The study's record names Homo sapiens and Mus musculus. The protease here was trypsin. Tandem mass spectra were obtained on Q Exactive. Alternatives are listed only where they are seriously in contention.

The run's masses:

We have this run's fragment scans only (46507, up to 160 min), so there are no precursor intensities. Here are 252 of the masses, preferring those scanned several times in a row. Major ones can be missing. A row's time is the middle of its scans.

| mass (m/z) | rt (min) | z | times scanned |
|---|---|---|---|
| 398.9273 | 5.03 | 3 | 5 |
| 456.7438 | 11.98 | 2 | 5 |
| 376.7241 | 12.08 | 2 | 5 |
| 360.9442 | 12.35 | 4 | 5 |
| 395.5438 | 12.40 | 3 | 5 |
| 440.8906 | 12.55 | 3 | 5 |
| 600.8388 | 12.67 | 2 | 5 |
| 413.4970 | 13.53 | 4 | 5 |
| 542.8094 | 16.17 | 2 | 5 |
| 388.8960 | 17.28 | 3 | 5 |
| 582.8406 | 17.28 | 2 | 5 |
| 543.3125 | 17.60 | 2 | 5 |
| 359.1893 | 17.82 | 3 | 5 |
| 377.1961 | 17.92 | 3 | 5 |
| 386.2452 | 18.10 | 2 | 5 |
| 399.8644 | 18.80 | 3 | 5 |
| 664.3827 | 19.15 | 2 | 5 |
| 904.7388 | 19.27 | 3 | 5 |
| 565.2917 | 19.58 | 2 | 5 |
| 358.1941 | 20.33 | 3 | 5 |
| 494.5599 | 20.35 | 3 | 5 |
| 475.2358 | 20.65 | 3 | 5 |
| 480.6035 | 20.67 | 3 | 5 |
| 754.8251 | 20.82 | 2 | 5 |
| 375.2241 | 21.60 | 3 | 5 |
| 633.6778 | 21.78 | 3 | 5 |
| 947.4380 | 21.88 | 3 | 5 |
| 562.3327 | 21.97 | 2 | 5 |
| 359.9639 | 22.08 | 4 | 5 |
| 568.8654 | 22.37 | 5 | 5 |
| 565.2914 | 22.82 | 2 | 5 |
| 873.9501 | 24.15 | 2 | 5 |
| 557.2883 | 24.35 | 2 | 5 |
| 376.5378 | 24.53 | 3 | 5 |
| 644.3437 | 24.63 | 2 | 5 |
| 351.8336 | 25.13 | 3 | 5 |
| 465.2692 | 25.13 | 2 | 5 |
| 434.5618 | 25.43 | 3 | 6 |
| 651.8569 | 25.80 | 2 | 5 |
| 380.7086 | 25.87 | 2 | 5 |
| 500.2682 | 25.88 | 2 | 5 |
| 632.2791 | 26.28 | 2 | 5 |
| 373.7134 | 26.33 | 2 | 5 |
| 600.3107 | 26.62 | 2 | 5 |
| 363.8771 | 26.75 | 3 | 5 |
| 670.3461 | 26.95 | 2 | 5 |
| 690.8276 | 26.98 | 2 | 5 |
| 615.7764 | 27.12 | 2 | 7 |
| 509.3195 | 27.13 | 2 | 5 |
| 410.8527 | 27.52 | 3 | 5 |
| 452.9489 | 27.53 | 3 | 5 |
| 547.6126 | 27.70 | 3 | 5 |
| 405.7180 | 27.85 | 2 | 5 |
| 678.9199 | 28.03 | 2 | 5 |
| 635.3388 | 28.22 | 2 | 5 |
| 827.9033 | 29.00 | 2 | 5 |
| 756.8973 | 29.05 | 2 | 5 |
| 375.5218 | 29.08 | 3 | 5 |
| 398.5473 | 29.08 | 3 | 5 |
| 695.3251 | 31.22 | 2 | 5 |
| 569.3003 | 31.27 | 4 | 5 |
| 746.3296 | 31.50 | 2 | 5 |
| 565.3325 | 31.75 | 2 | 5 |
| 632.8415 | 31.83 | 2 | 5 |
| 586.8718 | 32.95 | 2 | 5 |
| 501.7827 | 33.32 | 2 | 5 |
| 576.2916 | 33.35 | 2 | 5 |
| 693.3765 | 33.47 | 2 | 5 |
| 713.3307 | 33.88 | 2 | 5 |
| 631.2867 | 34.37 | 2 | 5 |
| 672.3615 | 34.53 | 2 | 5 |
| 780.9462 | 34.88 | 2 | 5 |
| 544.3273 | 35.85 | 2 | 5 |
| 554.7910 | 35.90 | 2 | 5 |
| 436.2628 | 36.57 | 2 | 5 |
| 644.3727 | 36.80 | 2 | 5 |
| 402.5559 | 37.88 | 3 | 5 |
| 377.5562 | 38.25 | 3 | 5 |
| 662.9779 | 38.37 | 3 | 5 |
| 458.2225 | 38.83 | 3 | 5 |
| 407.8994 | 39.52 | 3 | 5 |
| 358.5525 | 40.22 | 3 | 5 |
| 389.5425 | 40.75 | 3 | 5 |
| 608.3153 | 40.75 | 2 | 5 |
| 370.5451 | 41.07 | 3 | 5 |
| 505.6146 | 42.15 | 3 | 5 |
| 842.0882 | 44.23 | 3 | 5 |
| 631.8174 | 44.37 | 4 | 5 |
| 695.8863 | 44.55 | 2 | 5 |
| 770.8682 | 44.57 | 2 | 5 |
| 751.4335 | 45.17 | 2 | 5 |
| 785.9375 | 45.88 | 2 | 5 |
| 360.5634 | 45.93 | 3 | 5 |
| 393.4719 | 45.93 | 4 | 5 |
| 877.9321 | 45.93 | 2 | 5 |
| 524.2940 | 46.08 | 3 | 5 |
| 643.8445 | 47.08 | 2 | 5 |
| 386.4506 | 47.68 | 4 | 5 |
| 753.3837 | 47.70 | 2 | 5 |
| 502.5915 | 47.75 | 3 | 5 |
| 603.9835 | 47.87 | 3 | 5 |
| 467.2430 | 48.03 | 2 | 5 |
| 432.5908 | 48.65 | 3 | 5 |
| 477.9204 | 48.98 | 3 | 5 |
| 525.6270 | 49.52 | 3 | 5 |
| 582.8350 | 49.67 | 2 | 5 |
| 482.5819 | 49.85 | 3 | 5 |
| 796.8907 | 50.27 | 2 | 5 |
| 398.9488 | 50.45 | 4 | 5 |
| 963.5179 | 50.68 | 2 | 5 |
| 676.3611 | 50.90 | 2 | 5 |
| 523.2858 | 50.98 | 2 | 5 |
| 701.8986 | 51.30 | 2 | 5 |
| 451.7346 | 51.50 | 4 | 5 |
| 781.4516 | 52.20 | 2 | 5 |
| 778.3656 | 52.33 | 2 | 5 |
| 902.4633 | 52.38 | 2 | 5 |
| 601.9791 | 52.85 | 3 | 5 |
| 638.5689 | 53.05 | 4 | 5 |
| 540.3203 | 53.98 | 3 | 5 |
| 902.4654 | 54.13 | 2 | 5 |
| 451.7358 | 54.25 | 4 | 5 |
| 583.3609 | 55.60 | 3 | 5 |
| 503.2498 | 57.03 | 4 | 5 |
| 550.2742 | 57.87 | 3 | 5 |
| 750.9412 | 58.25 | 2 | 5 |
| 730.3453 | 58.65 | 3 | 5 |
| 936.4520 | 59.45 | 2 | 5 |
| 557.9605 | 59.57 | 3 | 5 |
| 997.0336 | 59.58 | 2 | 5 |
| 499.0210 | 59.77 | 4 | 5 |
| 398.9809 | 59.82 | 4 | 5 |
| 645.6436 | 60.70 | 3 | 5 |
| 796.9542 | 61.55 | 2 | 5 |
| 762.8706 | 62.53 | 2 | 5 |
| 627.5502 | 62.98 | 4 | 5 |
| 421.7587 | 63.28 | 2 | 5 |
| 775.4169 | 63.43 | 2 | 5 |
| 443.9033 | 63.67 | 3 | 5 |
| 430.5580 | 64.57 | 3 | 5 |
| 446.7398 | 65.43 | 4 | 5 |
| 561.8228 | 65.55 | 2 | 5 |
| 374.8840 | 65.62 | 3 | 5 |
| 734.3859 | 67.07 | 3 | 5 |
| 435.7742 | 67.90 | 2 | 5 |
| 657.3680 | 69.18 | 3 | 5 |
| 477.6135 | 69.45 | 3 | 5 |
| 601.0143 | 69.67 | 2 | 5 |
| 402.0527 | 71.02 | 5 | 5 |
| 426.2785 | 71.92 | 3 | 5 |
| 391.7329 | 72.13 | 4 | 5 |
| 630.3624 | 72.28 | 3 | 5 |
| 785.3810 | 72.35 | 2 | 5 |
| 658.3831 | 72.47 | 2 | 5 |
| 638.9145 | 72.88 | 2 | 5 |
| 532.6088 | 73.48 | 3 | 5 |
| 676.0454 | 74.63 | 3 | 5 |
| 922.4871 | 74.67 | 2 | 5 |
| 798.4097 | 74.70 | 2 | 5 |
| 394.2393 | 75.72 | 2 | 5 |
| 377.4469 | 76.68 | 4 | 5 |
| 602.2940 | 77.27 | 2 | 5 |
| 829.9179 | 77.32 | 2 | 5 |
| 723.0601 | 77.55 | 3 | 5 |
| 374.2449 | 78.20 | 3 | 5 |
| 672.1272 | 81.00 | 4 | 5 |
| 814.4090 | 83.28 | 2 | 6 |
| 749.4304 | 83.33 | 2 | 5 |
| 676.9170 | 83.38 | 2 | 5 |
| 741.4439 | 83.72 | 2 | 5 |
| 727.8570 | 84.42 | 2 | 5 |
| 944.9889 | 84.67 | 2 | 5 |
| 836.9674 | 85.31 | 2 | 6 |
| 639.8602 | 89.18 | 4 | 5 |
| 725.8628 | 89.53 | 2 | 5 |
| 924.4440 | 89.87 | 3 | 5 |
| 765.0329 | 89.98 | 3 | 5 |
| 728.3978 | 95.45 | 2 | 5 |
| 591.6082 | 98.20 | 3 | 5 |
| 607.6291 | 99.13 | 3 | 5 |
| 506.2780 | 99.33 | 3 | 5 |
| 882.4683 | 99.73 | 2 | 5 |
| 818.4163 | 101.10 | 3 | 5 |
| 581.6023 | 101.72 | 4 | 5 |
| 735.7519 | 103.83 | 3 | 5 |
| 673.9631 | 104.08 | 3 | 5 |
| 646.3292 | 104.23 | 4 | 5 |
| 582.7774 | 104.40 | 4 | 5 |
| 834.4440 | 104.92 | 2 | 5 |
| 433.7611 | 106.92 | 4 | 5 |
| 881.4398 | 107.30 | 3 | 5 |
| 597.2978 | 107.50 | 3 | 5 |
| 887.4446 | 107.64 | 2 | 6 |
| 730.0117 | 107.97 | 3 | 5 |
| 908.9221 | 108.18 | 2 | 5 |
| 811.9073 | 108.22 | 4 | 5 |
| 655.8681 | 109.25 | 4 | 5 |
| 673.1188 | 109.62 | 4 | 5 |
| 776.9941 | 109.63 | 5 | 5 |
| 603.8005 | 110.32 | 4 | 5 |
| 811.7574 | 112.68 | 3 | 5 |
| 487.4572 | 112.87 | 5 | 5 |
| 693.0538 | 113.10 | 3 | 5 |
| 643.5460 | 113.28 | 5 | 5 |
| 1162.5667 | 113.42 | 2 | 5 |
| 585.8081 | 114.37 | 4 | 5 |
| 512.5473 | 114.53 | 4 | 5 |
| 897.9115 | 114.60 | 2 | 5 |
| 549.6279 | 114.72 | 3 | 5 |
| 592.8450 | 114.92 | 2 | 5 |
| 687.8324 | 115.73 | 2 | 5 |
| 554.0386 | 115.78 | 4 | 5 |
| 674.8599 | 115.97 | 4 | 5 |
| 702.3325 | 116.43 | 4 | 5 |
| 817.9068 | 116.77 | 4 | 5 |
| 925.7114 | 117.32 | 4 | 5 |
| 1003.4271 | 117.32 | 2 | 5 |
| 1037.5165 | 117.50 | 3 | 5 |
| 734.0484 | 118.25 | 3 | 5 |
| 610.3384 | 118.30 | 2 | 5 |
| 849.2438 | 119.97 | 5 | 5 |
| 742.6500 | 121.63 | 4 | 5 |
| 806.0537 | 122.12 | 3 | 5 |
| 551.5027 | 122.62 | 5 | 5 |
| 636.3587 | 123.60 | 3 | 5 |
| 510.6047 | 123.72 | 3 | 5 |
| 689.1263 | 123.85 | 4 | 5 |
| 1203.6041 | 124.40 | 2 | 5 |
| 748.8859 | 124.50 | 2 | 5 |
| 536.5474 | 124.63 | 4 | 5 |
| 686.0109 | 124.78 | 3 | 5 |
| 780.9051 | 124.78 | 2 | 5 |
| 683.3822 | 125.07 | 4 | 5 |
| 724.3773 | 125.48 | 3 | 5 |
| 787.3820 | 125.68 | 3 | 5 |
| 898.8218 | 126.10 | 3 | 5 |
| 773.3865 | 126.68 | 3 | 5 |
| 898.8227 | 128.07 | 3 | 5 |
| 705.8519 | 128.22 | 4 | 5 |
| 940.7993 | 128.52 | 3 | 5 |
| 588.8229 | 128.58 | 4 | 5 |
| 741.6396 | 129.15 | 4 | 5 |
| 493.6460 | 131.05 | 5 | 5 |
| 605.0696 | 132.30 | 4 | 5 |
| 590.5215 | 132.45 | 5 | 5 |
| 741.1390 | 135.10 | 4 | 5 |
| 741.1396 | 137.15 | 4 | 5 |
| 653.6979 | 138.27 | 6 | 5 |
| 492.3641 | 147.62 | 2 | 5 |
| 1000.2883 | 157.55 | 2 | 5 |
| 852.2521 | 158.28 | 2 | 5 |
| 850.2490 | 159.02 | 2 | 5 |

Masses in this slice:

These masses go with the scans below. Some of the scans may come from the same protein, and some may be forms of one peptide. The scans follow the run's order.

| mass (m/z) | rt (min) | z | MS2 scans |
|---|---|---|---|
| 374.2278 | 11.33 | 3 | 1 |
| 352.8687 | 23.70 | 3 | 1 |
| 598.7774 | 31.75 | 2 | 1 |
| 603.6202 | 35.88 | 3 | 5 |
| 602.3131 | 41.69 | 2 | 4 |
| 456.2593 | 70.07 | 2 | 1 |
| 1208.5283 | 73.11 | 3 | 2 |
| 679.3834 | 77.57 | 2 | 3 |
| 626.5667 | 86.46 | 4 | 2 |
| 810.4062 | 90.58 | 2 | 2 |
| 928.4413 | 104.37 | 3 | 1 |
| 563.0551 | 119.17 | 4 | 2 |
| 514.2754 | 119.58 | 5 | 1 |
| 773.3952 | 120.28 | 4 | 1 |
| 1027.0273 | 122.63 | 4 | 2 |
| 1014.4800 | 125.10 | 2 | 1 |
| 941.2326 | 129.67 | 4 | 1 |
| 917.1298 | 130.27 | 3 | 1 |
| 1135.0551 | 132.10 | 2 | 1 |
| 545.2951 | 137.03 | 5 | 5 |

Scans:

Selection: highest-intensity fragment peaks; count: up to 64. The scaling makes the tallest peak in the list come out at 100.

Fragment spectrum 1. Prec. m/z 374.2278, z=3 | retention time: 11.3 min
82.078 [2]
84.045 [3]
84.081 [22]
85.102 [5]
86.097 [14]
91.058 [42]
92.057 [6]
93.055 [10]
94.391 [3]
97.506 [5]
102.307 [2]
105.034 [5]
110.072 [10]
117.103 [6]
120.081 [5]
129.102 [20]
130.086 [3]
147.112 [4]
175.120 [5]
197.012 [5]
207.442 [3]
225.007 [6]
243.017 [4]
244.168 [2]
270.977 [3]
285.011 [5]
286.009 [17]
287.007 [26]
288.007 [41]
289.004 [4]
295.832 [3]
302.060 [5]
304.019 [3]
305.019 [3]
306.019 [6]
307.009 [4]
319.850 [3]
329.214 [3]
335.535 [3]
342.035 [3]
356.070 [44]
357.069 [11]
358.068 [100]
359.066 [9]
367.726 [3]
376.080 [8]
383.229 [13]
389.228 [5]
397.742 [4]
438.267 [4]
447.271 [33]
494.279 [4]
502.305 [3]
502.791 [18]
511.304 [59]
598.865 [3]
Assigned peaks:
  147.112 y1
  244.168 y2
  329.214 y5++
  397.742 y6++
  447.271 y7++
  511.304 y8++
  129.102 y1-H2O
  130.086 y1-NH3
  389.228 y6-NH3++
  438.267 y7-H2O++
  502.305 y8-H2O++
  502.791 y8-NH3++
  84.045 immonium Q-NH3
  84.081 immonium K-NH3
  110.072 immonium H
Suggested sequence: VQVHTRRPK, very strong, 99%
From: SRA stem-loop-interacting RNA-binding protein, mitochondrial (SLIRP, Q9GZT3)

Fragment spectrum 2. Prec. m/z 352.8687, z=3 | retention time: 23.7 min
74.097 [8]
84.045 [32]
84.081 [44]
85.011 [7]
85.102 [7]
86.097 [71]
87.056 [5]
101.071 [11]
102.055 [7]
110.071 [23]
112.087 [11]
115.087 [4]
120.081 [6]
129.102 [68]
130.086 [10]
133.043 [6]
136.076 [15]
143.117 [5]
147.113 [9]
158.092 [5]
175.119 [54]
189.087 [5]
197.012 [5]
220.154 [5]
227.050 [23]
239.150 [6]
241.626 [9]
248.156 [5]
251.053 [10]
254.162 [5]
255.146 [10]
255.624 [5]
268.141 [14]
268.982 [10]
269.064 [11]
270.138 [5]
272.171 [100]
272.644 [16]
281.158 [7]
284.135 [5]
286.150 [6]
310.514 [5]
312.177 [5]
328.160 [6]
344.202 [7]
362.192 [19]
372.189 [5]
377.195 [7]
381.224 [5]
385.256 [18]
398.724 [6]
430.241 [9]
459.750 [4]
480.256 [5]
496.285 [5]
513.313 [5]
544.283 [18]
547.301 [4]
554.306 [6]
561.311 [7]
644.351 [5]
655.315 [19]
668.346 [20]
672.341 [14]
Assigned peaks:
  175.119 y1
  272.171 y2
  385.256 y3
  513.313 y4
  430.241 b4
  544.283 b5
  272.644 b5++
  672.341 b6
  158.092 y1-NH3
  254.162 y2-H2O
  255.146 y2-NH3
  496.285 y4-NH3
  239.150 b2-NH3
  120.081 b2-NH3++
  655.315 b6-NH3
  328.160 b6-NH3++
  644.351 a6
  84.045 immonium Q-NH3
  86.097 immonium L/I
  87.056 immonium N
  101.071 immonium Q
  112.087 immonium R-NH3
Suggested sequence: VRSSNQLPR, very strong, 99%
From: Poly(A) RNA polymerase, mitochondrial (MTPAP, Q9NVV4)

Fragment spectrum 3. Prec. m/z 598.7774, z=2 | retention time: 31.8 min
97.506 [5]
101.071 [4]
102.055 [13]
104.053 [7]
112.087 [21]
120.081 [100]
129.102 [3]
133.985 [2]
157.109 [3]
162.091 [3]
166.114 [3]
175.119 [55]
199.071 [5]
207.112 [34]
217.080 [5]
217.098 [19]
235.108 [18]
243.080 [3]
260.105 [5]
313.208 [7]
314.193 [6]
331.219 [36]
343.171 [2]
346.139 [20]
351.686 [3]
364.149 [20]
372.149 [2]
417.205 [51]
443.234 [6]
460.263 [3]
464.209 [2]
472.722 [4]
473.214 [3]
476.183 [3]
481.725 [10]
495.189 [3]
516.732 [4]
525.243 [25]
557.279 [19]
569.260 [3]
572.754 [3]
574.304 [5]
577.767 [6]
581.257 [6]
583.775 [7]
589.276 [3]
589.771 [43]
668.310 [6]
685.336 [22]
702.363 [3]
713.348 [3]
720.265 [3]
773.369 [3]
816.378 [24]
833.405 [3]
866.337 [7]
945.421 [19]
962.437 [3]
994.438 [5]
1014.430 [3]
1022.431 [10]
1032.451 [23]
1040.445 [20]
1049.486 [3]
Assigned peaks:
  175.119 y1
  331.219 y2
  460.263 y3
  574.304 y4
  702.363 y5
  351.686 y5++
  833.405 y6
  417.205 y6++
  962.437 y7
  481.725 y7++
  1049.486 y8
  525.243 y8++
  235.108 b2
  364.149 b3
  495.189 b4
  866.337 b7
  1022.431 b8
  157.109 y1-H2O
  313.208 y2-H2O
  314.193 y2-NH3
  443.234 y3-NH3
  557.279 y4-NH3
  685.336 y5-NH3
  343.171 y5-NH3++
  816.378 y6-NH3
  945.421 y7-NH3
  472.722 y7-H2O++
  473.214 y7-NH3++
  1032.451 y8-NH3
  516.732 y8-NH3++
  217.098 b2-H2O
  346.139 b3-H2O
  720.265 b6-NH3
  207.112 a2
  994.438 a8
  589.771 parent-H2O++
  199.071 int. SE-H2O
  217.080 int. SE
  260.105 int. MQ
  372.149 int. QNE
  476.183 int. SEMQ
  101.071 immonium Q
  102.055 immonium E
  104.053 immonium M
  112.087 immonium R-NH3
  120.081 immonium F
Suggested sequence: FSEMQNERR, very strong, 99%
From: Poly(A) RNA polymerase, mitochondrial (MTPAP, Q9NVV4)

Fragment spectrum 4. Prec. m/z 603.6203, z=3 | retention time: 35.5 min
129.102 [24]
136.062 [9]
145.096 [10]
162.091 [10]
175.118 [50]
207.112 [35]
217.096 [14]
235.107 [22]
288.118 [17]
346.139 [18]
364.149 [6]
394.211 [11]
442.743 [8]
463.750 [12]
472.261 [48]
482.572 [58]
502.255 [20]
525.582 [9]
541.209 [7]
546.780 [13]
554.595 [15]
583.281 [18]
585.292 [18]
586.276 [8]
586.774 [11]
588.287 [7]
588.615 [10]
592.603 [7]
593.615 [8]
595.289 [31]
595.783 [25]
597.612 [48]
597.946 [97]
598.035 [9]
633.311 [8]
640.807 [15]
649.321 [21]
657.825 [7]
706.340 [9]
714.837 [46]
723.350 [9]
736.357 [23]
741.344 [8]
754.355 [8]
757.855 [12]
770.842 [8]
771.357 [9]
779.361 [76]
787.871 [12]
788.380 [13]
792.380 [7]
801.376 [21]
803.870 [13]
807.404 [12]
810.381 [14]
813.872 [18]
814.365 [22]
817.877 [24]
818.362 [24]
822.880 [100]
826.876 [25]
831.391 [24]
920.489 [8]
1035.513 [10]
Relative to scan 3, this peptide measures about 612.30 Da heavier. Shared peaks include that scan's b2, b3 and y1. Moved by the same mass, divided by the ion's charge: that scan's y6++ to 723.350 (y11++ here), y7++ to 787.871 (y12++ here), y8++ to 831.391 (y13++ here).
Assigned peaks:
  175.118 y1
  394.211 y6++
  472.261 y7++
  723.350 y11++
  482.572 y11+++
  787.871 y12++
  525.582 y12+++
  831.391 y13++
  554.595 y13+++
  235.107 b2
  364.149 b3
  463.750 y7-NH3++
  585.292 y9-NH3++
  649.321 y10-NH3++
  714.837 y11-NH3++
  779.361 y12-NH3++
  822.880 y13-NH3++
  217.096 b2-H2O
  346.139 b3-H2O
  207.112 a2
  597.612 parent-H2O+++
  597.946 parent-NH3+++
  788.380 y12++ isotope
Suggested sequence: FSEMQNERREQAQR, very strong, 99%
From: Poly(A) RNA polymerase, mitochondrial (MTPAP, Q9NVV4)

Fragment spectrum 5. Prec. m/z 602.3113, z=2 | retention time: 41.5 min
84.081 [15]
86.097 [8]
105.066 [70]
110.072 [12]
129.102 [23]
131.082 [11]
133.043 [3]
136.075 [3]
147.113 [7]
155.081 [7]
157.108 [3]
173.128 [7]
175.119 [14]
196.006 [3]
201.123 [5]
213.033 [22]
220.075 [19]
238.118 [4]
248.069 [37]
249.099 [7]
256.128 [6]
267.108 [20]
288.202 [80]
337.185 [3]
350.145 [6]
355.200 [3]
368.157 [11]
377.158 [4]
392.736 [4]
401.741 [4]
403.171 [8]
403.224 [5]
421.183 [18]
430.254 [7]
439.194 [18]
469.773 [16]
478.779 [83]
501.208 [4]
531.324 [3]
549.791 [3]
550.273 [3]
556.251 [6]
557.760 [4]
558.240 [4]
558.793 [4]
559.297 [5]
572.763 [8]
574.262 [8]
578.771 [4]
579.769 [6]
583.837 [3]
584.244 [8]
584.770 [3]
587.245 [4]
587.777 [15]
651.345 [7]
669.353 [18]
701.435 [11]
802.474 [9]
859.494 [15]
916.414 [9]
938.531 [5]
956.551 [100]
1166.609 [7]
Assigned peaks:
  175.119 y1
  288.202 y2
  403.224 y3
  531.324 y4
  701.435 y6
  802.474 y7
  401.741 y7++
  859.494 y8
  430.254 y8++
  956.551 y9
  478.779 y9++
  558.793 y10++
  248.069 b2
  916.414 b9
  157.108 y1-H2O
  392.736 y7-H2O++
  938.531 y9-H2O
  469.773 y9-H2O++
  549.791 y10-H2O++
  550.273 y10-NH3++
  584.244 b6-H2O
  220.075 a2
  155.081 int. PG
  173.128 int. TV-CO
  201.123 int. TV
  238.118 int. PGT-H2O
  256.128 int. PGT
  355.200 int. PGTV
  84.081 immonium K-NH3
  86.097 immonium L/I
  133.043 immonium C(cam)
  559.297 y10++ isotope
Suggested sequence: SC(+57.02)PGTVAKDLR, very strong, 99%
From: Poly(A) RNA polymerase, mitochondrial (MTPAP, Q9NVV4)

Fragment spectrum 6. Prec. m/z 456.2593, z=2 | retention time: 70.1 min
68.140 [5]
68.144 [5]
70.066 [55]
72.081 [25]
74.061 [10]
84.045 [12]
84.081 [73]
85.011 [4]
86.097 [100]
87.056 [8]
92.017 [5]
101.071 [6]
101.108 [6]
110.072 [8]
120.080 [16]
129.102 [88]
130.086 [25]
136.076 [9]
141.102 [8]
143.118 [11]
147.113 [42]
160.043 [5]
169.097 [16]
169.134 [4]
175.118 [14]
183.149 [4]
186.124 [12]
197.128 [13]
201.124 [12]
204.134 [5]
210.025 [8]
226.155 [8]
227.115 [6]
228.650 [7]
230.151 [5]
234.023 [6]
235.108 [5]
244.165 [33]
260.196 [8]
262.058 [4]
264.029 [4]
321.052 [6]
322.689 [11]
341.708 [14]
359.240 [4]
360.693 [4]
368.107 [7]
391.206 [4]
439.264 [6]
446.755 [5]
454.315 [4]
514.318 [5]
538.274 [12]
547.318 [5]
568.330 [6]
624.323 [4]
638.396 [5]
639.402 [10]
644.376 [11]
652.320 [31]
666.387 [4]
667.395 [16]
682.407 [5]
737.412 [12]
Assigned peaks:
  147.113 y1
  260.196 y2
  391.206 b3
  538.274 b4
  652.320 b5
  129.102 y1-H2O
  130.086 y1-NH3
  227.115 b2-NH3
  624.323 a5
  84.081 immonium K-NH3
  86.097 immonium L/I
  87.056 immonium N
  101.108 immonium K
  120.080 immonium F
Suggested sequence: SRFFNLK, strong, 95%
From: Poly(A) RNA polymerase, mitochondrial (MTPAP, Q9NVV4)

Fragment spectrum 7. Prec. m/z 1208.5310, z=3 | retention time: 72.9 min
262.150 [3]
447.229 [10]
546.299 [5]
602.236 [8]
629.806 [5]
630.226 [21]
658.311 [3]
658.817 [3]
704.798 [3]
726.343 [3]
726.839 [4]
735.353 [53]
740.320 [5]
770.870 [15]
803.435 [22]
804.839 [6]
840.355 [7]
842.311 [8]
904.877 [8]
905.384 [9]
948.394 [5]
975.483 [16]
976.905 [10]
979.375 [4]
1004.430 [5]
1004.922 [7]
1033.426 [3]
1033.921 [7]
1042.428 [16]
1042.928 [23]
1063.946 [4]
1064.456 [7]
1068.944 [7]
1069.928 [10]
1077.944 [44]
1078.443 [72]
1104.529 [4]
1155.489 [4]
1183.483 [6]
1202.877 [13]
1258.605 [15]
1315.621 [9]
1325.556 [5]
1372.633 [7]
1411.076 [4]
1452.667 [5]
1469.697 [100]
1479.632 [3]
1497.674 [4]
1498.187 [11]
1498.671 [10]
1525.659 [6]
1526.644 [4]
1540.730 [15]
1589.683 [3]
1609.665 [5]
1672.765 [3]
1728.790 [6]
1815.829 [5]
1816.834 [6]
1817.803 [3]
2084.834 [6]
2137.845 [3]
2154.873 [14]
Assigned peaks:
  262.150 y2
  447.229 y4
  546.299 y5
  803.435 y8
  975.483 y10
  1104.529 y11
  1258.605 y13
  629.806 y13++
  1315.621 y14
  658.311 y14++
  1372.633 y15
  1469.697 y16
  735.353 y16++
  1540.730 y17
  770.870 y17++
  1728.790 y19
  1815.829 y20
  1497.674 y31++
  630.226 b6
  842.311 b8
  979.375 b9
  704.798 b13++
  1479.632 b14
  740.320 b14++
  804.839 b15++
  840.355 b16++
  904.877 b17++
  948.394 b18++
  976.905 b19++
  1042.428 b20++
  2154.873 b21
  1077.944 b21++
  1183.483 b24++
  1411.076 b29++
  1452.667 y16-NH3
  726.343 y16-H2O++
  726.839 y16-NH3++
  1064.456 y23-NH3++
  1033.426 b20-H2O++
  1033.921 b20-NH3++
  2137.845 b21-NH3
  1068.944 b21-H2O++
  602.236 a6
  658.817 y14++ isotope
  905.384 b17++ isotope
  1042.928 b20++ isotope
  1078.443 b21++ isotope
  1498.187 y31++ isotope
  1816.834 y20 isotope
Suggested sequence: SSSC(+57.02)AHPDHTKEAAEAESGMAPGGPGEGDGSLVNASR, very strong, 99%
From: Isoform 2 of ATP-dependent RNA helicase DHX30 (DHX30, Q7L2E3-2)

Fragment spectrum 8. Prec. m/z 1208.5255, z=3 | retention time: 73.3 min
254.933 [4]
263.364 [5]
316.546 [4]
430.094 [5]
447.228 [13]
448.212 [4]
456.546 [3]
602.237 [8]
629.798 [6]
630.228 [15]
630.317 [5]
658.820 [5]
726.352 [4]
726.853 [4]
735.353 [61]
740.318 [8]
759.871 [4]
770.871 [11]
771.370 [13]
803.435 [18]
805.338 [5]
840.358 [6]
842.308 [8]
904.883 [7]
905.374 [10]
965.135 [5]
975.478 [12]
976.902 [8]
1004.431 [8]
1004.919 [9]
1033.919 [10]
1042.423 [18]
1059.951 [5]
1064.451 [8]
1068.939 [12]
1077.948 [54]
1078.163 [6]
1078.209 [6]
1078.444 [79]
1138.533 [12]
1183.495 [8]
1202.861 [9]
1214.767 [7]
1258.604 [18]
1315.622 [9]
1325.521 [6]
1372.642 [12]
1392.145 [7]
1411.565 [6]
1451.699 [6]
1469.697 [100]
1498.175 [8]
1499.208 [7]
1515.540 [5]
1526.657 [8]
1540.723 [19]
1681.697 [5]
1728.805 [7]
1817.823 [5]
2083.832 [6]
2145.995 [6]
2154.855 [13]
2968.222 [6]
The same precursor as scan 7 and at about the same time. Recurring here: that scan's y13++, y14, y15, y16, y16++, y17, y17++ and y19.
Assigned peaks:
  447.228 y4
  803.435 y8
  975.478 y10
  1258.604 y13
  629.798 y13++
  1315.622 y14
  1372.642 y15
  1469.697 y16
  735.353 y16++
  1540.723 y17
  770.871 y17++
  1728.805 y19
  630.228 b6
  842.308 b8
  740.318 b14++
  840.358 b16++
  904.883 b17++
  976.902 b19++
  2083.832 b20
  1042.423 b20++
  2154.855 b21
  1077.948 b21++
  1183.495 b24++
  1681.697 b35++
  1451.699 y16-H2O
  726.352 y16-H2O++
  1064.451 y23-NH3++
  1033.919 b20-NH3++
  1068.939 b21-H2O++
  602.237 a6
  1202.861 parent-NH3+++
  726.853 y16-H2O++ isotope
  771.370 y17++ isotope
  1078.444 b21++ isotope
Suggested sequence: SSSC(+57.02)AHPDHTKEAAEAESGMAPGGPGEGDGSLVNASR, strong, 90%
From: Isoform 2 of ATP-dependent RNA helicase DHX30 (DHX30, Q7L2E3-2)

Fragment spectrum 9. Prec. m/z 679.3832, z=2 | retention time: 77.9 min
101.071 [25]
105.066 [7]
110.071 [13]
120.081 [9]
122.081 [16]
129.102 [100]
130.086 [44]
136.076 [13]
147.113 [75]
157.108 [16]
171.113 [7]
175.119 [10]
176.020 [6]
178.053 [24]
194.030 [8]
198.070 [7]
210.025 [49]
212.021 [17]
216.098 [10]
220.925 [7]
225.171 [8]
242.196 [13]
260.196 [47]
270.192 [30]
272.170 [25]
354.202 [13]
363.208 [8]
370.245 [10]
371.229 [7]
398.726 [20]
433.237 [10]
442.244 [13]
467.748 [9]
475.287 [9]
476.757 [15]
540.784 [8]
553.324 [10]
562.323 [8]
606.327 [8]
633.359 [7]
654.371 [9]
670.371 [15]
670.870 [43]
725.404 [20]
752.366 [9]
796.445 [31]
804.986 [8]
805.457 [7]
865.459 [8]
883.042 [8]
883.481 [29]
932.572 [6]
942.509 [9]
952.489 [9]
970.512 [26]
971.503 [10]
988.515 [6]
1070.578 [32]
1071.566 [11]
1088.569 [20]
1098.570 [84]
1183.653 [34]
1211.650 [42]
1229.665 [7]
Assigned peaks:
  147.113 y1
  260.196 y2
  475.287 y4
  562.323 y5
  633.359 y6
  1088.569 y10
  270.192 b2
  553.324 b4
  654.371 b5
  725.404 b6
  363.208 b6++
  796.445 b7
  398.726 b7++
  883.481 b8
  442.244 b8++
  970.512 b9
  1098.570 b10
  1211.650 b11
  606.327 b11++
  129.102 y1-H2O
  130.086 y1-NH3
  370.245 y3-H2O
  371.229 y3-NH3
  1183.653 y11-H2O
  354.202 b6-H2O++
  865.459 b8-H2O
  433.237 b8-H2O++
  952.489 b9-H2O
  476.757 b9-H2O++
  540.784 b10-H2O++
  242.196 a2
  942.509 a9
  1070.578 a10
  670.371 parent-H2O++
  670.870 parent-NH3++
  216.098 int. SQ
  101.071 immonium Q
Suggested sequence: RIPWTAASSQLK, very strong, 99%
From: SRA stem-loop-interacting RNA-binding protein, mitochondrial (SLIRP, Q9GZT3)

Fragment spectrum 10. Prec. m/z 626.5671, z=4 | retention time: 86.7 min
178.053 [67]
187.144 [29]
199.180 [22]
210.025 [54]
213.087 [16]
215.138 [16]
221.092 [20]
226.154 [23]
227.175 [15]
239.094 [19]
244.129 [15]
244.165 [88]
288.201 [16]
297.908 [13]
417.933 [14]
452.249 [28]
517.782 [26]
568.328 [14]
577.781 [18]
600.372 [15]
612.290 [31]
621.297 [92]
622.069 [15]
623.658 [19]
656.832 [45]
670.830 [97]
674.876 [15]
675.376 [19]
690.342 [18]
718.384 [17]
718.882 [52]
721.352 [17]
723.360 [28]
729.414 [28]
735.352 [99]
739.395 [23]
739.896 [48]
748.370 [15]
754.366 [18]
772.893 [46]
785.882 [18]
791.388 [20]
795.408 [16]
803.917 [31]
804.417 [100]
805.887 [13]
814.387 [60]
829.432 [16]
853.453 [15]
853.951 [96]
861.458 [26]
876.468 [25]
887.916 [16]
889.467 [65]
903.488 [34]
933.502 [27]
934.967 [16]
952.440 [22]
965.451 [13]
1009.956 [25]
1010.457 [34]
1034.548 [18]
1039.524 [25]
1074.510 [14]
Assigned peaks:
  244.165 y2
  600.372 y5
  729.414 y6
  933.502 y8
  1034.548 y9
  517.782 y9++
  577.781 b10++
  621.297 b11++
  670.830 b12++
  735.352 b13++
  785.882 b14++
  814.387 b15++
  887.916 b16++
  952.440 b17++
  1009.956 b18++
  226.154 y2-H2O
  612.290 b11-H2O++
  622.069 parent-H2O++++
  244.129 int. GSV
  1010.457 b18++ isotope
Suggested sequence: DLRRDEQPSGSVETGFEDKIPK, strong, 90%
From: Poly(A) RNA polymerase, mitochondrial (MTPAP, Q9NVV4)

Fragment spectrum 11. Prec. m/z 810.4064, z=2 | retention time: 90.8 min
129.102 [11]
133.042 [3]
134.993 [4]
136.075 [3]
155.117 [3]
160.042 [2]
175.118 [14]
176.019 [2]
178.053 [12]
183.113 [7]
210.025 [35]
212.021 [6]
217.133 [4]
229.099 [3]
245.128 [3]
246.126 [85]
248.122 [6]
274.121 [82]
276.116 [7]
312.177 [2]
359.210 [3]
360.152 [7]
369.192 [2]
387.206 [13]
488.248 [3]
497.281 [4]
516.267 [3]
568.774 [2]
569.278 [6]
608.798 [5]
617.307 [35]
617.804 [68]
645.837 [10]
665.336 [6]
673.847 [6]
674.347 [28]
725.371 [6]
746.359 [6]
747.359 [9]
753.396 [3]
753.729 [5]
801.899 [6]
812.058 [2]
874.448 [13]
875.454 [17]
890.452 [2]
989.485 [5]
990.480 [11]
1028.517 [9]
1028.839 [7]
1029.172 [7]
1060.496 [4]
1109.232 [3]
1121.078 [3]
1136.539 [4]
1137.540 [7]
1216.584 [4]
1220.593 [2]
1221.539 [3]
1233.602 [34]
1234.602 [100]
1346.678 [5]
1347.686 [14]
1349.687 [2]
Assigned peaks:
  175.118 y1
  312.177 y2
  516.267 y4
  617.307 y5
  989.485 y8
  1136.539 y9
  568.774 y9++
  1233.602 y10
  1346.678 y11
  673.847 y11++
  274.121 b2
  387.206 b3
  746.359 b6
  874.448 b7
  1216.584 y10-NH3
  608.798 y10-NH3++
  665.336 y11-NH3++
  369.192 b3-H2O
  133.042 a1
  246.126 a2
  359.210 a3
  801.899 parent-NH3++
  217.133 int. PF-CO
  245.128 int. PF
  360.152 int. PFD
  488.248 int. PFDK
Suggested sequence: C(+57.02)ILPFDKETGFHR, very strong, 99%
From: SRA stem-loop-interacting RNA-binding protein, mitochondrial (SLIRP, Q9GZT3)

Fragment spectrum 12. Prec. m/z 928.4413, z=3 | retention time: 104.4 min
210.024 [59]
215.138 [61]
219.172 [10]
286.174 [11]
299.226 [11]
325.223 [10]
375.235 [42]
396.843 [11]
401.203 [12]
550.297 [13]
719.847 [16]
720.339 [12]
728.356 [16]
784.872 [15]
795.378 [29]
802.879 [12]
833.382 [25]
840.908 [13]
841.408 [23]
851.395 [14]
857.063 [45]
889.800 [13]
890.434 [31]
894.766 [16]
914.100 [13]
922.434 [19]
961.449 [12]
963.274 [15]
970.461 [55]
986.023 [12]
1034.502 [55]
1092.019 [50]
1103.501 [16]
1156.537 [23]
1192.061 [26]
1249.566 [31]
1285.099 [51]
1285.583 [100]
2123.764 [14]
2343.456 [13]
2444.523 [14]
Assigned peaks:
  375.235 y3
  719.847 y12++
  840.908 y14++
  890.434 y15++
  970.461 y16++
  1034.502 y17++
  1092.019 y18++
  1156.537 y19++
  1192.061 y20++
  1249.566 y21++
  833.382 y21+++
  1285.099 y22++
  857.063 y22+++
  215.138 b2
  286.174 b3
  401.203 b4
  1103.501 b10
  961.449 y16-H2O++
  922.434 parent-H2O+++
  841.408 y14++ isotope
Suggested sequence: TLADAEDKC(+57.02)VIEGNNC(+57.02)TFVRDLSR, strong, 90%
From: Poly(A) RNA polymerase, mitochondrial (MTPAP, Q9NVV4)

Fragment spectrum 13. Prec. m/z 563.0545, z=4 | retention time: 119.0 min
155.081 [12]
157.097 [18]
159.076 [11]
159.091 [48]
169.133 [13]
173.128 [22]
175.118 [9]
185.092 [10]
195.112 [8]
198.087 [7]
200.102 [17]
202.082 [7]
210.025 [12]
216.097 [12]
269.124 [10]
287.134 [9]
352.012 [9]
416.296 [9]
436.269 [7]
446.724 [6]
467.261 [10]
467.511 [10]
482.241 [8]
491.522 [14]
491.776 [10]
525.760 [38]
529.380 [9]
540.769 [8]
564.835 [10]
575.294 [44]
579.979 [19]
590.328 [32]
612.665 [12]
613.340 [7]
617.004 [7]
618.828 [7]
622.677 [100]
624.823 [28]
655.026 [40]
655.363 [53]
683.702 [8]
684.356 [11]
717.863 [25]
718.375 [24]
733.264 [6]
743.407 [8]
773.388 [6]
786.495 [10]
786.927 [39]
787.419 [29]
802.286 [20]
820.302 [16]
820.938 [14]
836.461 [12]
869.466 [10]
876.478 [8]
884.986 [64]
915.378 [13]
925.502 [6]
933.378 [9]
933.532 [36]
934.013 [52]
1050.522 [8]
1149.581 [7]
Assigned peaks:
  416.296 y3
  529.380 y4
  786.495 y6
  564.835 y9++
  743.407 y12++
  786.927 y13++
  836.461 y14++
  884.986 y15++
  590.328 y15+++
  622.677 y16+++
  655.026 y17+++
  200.102 b3
  287.134 b4
  613.340 y10-H2O++
  876.478 y15-NH3++
  269.124 b4-H2O
  157.097 int. SP-CO
  159.076 int. AS
  185.092 int. SP
  195.112 int. PP
  198.087 int. GAS-H2O
  216.097 int. GAS
  159.091 immonium W
  655.363 y17+++ isotope
Suggested sequence: AGASPPPVSELDRADAWLLRK, very strong, 99%
From: Transmembrane protein 160 (TMEM160, Q9NX00)

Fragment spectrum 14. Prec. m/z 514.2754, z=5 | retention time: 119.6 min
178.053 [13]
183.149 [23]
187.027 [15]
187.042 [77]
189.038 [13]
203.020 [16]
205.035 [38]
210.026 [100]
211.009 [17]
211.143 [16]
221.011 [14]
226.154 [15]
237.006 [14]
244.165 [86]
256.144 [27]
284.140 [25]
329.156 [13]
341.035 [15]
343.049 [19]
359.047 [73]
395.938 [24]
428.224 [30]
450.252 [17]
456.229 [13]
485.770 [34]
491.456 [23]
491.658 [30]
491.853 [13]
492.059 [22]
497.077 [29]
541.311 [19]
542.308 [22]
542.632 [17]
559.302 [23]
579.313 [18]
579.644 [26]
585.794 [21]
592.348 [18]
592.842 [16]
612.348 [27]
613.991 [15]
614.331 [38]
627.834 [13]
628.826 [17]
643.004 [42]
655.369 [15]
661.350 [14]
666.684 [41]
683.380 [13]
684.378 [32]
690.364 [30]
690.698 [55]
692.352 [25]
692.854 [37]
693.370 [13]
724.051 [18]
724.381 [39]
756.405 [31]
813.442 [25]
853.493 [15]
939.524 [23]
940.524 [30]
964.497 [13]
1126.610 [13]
Assigned peaks:
  450.252 y7++
  485.770 y8++
  559.302 y9++
  627.834 y10++
  692.352 y11++
  756.405 y12++
  542.308 y13+++
  613.991 y15+++
  643.004 y16+++
  666.684 y17+++
  690.364 y18+++
  724.051 y19+++
  491.456 y21^5
  211.143 b2
  183.149 a2
  491.658 y21^5 isotope
  491.853 y21^5 2nd isotope
  492.059 y21^5 3rd isotope
  614.331 y15+++ isotope
  690.698 y18+++ isotope
  692.854 y11++ isotope
  724.381 y19+++ isotope
Suggested sequence: IPWTAASSQLKEHFAQFGHVRR via the M+1 peak, very strong, 98%
From: SRA stem-loop-interacting RNA-binding protein, mitochondrial (SLIRP, Q9GZT3)

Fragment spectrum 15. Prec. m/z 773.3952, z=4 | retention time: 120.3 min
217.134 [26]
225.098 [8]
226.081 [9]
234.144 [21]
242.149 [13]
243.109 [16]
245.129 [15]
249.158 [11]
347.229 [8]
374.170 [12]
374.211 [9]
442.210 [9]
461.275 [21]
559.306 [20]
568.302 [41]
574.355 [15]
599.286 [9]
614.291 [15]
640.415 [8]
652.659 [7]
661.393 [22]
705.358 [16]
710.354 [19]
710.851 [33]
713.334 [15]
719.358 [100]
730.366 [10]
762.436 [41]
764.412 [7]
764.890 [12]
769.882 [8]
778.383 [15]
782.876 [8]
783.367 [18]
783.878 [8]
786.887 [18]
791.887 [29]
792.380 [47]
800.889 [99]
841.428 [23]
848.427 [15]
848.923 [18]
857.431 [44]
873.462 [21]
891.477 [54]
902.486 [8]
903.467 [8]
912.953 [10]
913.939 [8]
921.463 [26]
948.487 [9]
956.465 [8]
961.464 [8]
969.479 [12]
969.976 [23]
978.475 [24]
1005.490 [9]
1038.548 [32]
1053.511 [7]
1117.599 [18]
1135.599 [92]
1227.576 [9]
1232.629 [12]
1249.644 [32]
Assigned peaks:
  234.144 y2
  347.229 y3
  461.275 y4
  574.355 y5
  661.393 y6
  762.436 y7
  891.477 y8
  1038.548 y9
  1135.599 y10
  568.302 y10++
  1249.644 y11
  599.286 b5
  713.334 b6
  841.428 b7
  1053.511 b9
  1227.576 b11
  614.291 b11++
  442.210 b12+++
  719.358 b13++
  800.889 b14++
  857.431 b15++
  921.463 b16++
  978.475 b17++
  652.659 b17+++
  873.462 y8-H2O
  1117.599 y10-H2O
  559.306 y10-H2O++
  1232.629 y11-NH3
  710.354 b13-H2O++
  710.851 b13-NH3++
  791.887 b14-H2O++
  792.380 b14-NH3++
  848.427 b15-H2O++
  848.923 b15-NH3++
  912.953 b16-NH3++
  969.479 b17-H2O++
  969.976 b17-NH3++
  217.134 int. PF-CO
  242.149 int. IQ
  243.109 int. QN
  245.129 int. PF
  374.170 int. PFE
Suggested sequence: QGREQNKPDSSPLYIQNPFETSLNISK, very strong, 99%
From: Poly(A) RNA polymerase, mitochondrial (MTPAP, Q9NVV4)

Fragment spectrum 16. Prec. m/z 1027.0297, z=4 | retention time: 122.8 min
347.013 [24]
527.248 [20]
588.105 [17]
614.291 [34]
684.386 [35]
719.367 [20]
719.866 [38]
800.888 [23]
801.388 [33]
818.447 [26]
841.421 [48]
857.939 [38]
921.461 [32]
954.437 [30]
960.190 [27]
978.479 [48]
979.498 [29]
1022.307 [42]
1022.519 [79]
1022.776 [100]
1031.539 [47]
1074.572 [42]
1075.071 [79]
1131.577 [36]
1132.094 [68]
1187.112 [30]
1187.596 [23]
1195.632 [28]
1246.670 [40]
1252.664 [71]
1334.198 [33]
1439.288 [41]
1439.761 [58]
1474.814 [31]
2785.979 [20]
Assigned peaks:
  818.447 y7
  1031.539 y9
  1246.670 y11
  1074.572 y19++
  1131.577 y20++
  1195.632 y21++
  841.421 b7
  527.248 b9++
  614.291 b11++
  719.367 b13++
  800.888 b14++
  921.461 b16++
  978.479 b17++
  1187.112 y21-NH3++
  719.866 b13++ isotope
  801.388 b14++ isotope
  1075.071 y19++ isotope
Suggested sequence: QGREQNKPDSSPLYIQNPFETSLNISKNVSQSQLQK via the M+2 peak, strong, 90%
From: Poly(A) RNA polymerase, mitochondrial (MTPAP, Q9NVV4)

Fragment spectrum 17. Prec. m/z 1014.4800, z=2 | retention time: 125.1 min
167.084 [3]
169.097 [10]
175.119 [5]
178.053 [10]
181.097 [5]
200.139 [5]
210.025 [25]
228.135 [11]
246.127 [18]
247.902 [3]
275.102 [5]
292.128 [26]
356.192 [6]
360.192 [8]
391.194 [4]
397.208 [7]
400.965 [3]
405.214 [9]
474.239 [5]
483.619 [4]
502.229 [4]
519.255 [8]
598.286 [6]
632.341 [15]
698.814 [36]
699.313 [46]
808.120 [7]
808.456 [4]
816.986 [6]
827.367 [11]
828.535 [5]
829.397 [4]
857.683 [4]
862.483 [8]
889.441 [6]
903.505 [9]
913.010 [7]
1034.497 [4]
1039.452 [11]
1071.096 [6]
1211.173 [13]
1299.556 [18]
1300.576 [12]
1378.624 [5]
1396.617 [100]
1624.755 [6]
Assigned peaks:
  175.119 y1
  827.367 y6
  1039.452 y8
  1299.556 y10
  1396.617 y11
  698.814 y11++
  292.128 b2
  405.214 b3
  519.255 b4
  632.341 b5
  1378.624 y11-H2O
  275.102 b2-NH3
  502.229 b4-NH3
  200.139 int. LN-CO
  228.135 int. LN
  356.192 int. QLN
  699.313 y11++ isotope
Suggested sequence: YQLNLPPYPDTEC(+57.02)VYR, very strong, 99%
From: NAD(P)H-hydrate epimerase (NAXE, Q8NCW5)

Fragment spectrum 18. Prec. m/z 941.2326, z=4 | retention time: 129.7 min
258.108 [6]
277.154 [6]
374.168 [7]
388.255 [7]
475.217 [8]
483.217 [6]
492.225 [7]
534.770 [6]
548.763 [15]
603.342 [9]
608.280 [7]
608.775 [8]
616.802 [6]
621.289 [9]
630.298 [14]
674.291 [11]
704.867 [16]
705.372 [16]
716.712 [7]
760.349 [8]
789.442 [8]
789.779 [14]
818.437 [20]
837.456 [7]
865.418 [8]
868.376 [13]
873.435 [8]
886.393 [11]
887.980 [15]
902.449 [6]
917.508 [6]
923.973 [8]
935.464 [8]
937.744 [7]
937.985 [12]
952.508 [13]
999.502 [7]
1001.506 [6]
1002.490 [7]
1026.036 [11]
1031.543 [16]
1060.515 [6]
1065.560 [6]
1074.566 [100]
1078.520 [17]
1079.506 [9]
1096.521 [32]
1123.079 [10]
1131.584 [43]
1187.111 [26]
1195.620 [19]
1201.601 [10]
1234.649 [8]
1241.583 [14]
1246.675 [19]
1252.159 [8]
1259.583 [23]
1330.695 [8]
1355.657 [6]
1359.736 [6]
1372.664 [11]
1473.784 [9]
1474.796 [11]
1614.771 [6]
Assigned peaks:
  388.255 y3
  603.342 y5
  818.437 y7
  917.508 y8
  1031.543 y9
  1246.675 y11
  1359.736 y12
  1473.784 y13
  837.456 y15++
  887.980 y16++
  952.508 y17++
  1026.036 y18++
  1074.566 y19++
  716.712 y19+++
  1131.584 y20++
  1195.620 y21++
  1252.159 y22++
  258.108 b2
  886.393 b8
  492.225 b9++
  1096.521 b10
  548.763 b10++
  1259.583 b11
  630.298 b11++
  1372.664 b12
  1614.771 b14
  1065.560 y19-H2O++
  1123.079 y20-NH3++
  1187.111 y21-NH3++
  483.217 b4-NH3
  868.376 b8-H2O
  1078.520 b10-H2O
  1079.506 b10-NH3
  1241.583 b11-H2O
  621.289 b11-H2O++
  1355.657 b12-NH3
  277.154 int. LY
  374.168 int. PFE
  475.217 int. PFET
  1474.796 y13 isotope
Suggested sequence: EQNKPDSSPLYIQNPFETSLNISKNVSQSQLQK, very strong, 99%
From: Poly(A) RNA polymerase, mitochondrial (MTPAP, Q9NVV4)

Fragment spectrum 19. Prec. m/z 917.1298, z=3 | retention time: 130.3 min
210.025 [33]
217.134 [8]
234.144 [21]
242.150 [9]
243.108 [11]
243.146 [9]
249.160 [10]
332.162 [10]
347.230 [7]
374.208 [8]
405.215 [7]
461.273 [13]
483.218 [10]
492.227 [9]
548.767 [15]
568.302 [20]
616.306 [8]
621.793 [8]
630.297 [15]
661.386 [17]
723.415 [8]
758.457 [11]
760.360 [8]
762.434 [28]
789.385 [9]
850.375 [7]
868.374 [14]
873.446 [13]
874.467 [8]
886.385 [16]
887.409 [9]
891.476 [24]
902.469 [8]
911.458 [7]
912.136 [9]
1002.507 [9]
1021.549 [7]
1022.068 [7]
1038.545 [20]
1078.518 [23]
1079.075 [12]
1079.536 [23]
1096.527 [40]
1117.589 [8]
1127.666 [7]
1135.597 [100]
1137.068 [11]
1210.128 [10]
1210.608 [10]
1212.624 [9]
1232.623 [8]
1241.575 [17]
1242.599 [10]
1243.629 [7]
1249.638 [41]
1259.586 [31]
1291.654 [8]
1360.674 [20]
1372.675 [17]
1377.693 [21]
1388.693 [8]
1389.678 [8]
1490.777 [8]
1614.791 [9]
Compared with scan 15, the neutral mass is about 341.18 Da lighter. The peaks in common include scan 15's y4, y6, y7, y8, y9, y10, y10++ and y11. Moved by the same mass, divided by the ion's charge: scan 15's b11 to 886.385 (b8 here), b13++ to 548.767 (b10++ here), b14++ to 630.297 (b11++ here).
Assigned peaks:
  234.144 y2
  347.230 y3
  461.273 y4
  661.386 y6
  762.434 y7
  891.476 y8
  1038.545 y9
  1135.597 y10
  568.302 y10++
  1249.638 y11
  1377.693 y12
  1490.777 y13
  886.385 b8
  492.227 b9++
  1096.527 b10
  548.767 b10++
  1259.586 b11
  630.297 b11++
  1372.675 b12
  1614.791 b14
  1117.589 y10-H2O
  1232.623 y11-NH3
  1360.674 y12-NH3
  483.218 b4-NH3
  868.374 b8-H2O
  1078.518 b10-H2O
  1241.575 b11-H2O
  911.458 parent-NH3+++
  242.150 int. IQ
  243.108 int. QN
  243.146 int. NK
  374.208 int. PLY
  405.215 int. YIQ
Suggested sequence: EQNKPDSSPLYIQNPFETSLNISK, very strong, 99%
From: Poly(A) RNA polymerase, mitochondrial (MTPAP, Q9NVV4)

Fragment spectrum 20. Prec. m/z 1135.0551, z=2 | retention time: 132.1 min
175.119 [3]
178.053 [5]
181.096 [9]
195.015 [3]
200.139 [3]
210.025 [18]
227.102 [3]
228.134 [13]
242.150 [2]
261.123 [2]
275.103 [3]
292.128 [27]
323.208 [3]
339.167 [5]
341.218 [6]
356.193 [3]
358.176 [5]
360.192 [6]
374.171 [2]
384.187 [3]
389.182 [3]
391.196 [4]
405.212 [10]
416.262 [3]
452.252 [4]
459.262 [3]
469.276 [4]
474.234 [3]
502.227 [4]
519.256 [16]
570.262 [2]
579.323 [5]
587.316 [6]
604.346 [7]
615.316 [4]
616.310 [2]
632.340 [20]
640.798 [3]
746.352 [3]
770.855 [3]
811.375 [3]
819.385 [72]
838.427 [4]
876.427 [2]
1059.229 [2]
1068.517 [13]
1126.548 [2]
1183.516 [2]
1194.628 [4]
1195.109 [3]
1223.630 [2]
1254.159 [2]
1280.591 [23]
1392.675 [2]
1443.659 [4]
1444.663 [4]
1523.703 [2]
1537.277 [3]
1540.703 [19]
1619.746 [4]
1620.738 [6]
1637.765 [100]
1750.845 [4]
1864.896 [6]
Relative to scan 17, this peptide measures about 241.15 Da heavier. Shared peaks include scan 17's b2, b3, b4 and b5. Moved by the same mass: scan 17's y1 to 416.262 (y3 here), y6 to 1068.517 (y8 here), y8 to 1280.591 (y10 here), y10 to 1540.703 (y12 here), y11 to 1637.765 (y13 here).
Assigned peaks:
  416.262 y3
  579.323 y4
  838.427 y6
  1068.517 y8
  1280.591 y10
  640.798 y10++
  1443.659 y11
  1540.703 y12
  770.855 y12++
  1637.765 y13
  819.385 y13++
  1750.845 y14
  1864.896 y15
  292.128 b2
  405.212 b3
  519.256 b4
  632.340 b5
  242.150 y2-H2O
  1523.703 y12-NH3
  1619.746 y13-H2O
  1620.738 y13-NH3
  275.103 b2-NH3
  502.227 b4-NH3
  615.316 b5-NH3
  604.346 a5
  1126.548 parent-NH3++
  200.139 int. LN-CO
  228.134 int. LN
  261.123 int. PY
  341.218 int. LNL
  356.193 int. QLN
  358.176 int. PPY
  469.276 int. QLNL
  1444.663 y11 isotope
Suggested sequence: YQLNLPPYPDTEC(+57.02)VYRLQ, very strong, 99%
From: NAD(P)H-hydrate epimerase (NAXE, Q8NCW5)

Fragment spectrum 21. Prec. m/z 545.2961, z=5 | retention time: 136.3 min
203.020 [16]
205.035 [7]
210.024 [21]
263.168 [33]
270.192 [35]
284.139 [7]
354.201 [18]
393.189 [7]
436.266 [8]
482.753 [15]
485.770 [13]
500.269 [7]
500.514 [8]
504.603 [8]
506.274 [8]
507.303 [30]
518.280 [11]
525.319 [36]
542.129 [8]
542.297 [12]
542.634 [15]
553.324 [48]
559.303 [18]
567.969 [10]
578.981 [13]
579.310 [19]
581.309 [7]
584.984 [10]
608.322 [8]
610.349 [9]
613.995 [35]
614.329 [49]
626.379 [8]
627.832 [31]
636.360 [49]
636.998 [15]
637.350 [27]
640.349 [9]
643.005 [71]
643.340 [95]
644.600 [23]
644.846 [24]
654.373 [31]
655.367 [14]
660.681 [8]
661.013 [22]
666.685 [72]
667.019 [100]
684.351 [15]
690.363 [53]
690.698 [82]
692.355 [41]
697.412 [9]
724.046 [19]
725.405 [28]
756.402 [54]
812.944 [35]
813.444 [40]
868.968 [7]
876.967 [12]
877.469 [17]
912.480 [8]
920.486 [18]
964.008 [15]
Compared with scan 9, the neutral mass is about 1364.69 Da heavier. Shared peaks include scan 9's b2, b4, b5 and b6.
Assigned peaks:
  485.770 y8++
  559.303 y9++
  627.832 y10++
  692.355 y11++
  756.402 y12++
  504.603 y12+++
  812.944 y13++
  542.297 y13+++
  920.486 y15++
  613.995 y15+++
  964.008 y16++
  643.005 y16+++
  666.685 y17+++
  690.363 y18+++
  724.046 y19+++
  270.192 b2
  553.324 b4
  654.373 b5
  725.405 b6
  876.967 b15++
  912.480 b16++
  636.360 b5-H2O
  637.350 b5-NH3
  354.201 b6-H2O++
  626.379 a5
  697.412 a6
  284.139 int. PW
  542.634 y13+++ isotope
  614.329 y15+++ isotope
  643.340 y16+++ isotope
  667.019 y17+++ isotope
  690.698 y18+++ isotope
  813.444 y13++ isotope
  877.469 b15++ isotope
Suggested sequence: RIPWTAASSQLKEHFAQFGHVRR, very strong, 99%
From: SRA stem-loop-interacting RNA-binding protein, mitochondrial (SLIRP, Q9GZT3)

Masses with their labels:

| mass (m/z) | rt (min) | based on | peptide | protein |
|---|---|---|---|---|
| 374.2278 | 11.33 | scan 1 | VQVHTRRPK | SLIRP |
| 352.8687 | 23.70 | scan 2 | VRSSNQLPR | MTPAP |
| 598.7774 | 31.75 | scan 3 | FSEMQNERR | MTPAP |
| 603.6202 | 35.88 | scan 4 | FSEMQNERREQAQR | MTPAP |
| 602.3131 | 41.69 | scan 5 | SC(+57.02)PGTVAKDLR | MTPAP |
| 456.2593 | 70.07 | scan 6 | SRFFNLK | MTPAP |
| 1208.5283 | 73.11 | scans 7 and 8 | SSSC(+57.02)AHPDHTKEAAEAESGMAPGGPGEGDGSLVNASR | DHX30 |
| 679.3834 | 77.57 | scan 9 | RIPWTAASSQLK | SLIRP |
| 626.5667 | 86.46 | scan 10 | DLRRDEQPSGSVETGFEDKIPK | MTPAP |
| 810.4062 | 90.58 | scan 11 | C(+57.02)ILPFDKETGFHR | SLIRP |
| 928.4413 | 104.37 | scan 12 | TLADAEDKC(+57.02)VIEGNNC(+57.02)TFVRDLSR | MTPAP |
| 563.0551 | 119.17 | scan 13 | AGASPPPVSELDRADAWLLRK | TMEM160 |
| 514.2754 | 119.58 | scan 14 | IPWTAASSQLKEHFAQFGHVRR via the M+1 peak | SLIRP |
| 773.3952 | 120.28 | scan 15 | QGREQNKPDSSPLYIQNPFETSLNISK | MTPAP |
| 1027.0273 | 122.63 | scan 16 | QGREQNKPDSSPLYIQNPFETSLNISKNVSQSQLQK via the M+2 peak | MTPAP |
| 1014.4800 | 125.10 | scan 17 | YQLNLPPYPDTEC(+57.02)VYR | NAXE |
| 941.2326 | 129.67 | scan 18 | EQNKPDSSPLYIQNPFETSLNISKNVSQSQLQK | MTPAP |
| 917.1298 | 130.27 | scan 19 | EQNKPDSSPLYIQNPFETSLNISK | MTPAP |
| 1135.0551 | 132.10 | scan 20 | YQLNLPPYPDTEC(+57.02)VYRLQ | NAXE |
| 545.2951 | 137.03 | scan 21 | RIPWTAASSQLKEHFAQFGHVRR | SLIRP |

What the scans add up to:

- Scans 1, 9, 11, 14 and 21: 5 peptides of SRA stem-loop-interacting RNA-binding protein, mitochondrial (SLIRP, Q9GZT3). These scans cover residues 25-60 and 89-97 of its 109 residues.
- Scans 2, 3, 4, 5, 6, 10, 12, 15, 16, 18 and 19: 11 peptides of Poly(A) RNA polymerase, mitochondrial (MTPAP, Q9NVV4). These scans cover residues 31-60, 63-76, 146-152, 163-171, 404-427 and 462-497 of its 582 residues.
- Scans 17 and 20: 2 peptides of NAD(P)H-hydrate epimerase (NAXE, Q8NCW5). These scans cover residues 271-288 of its 288 residues.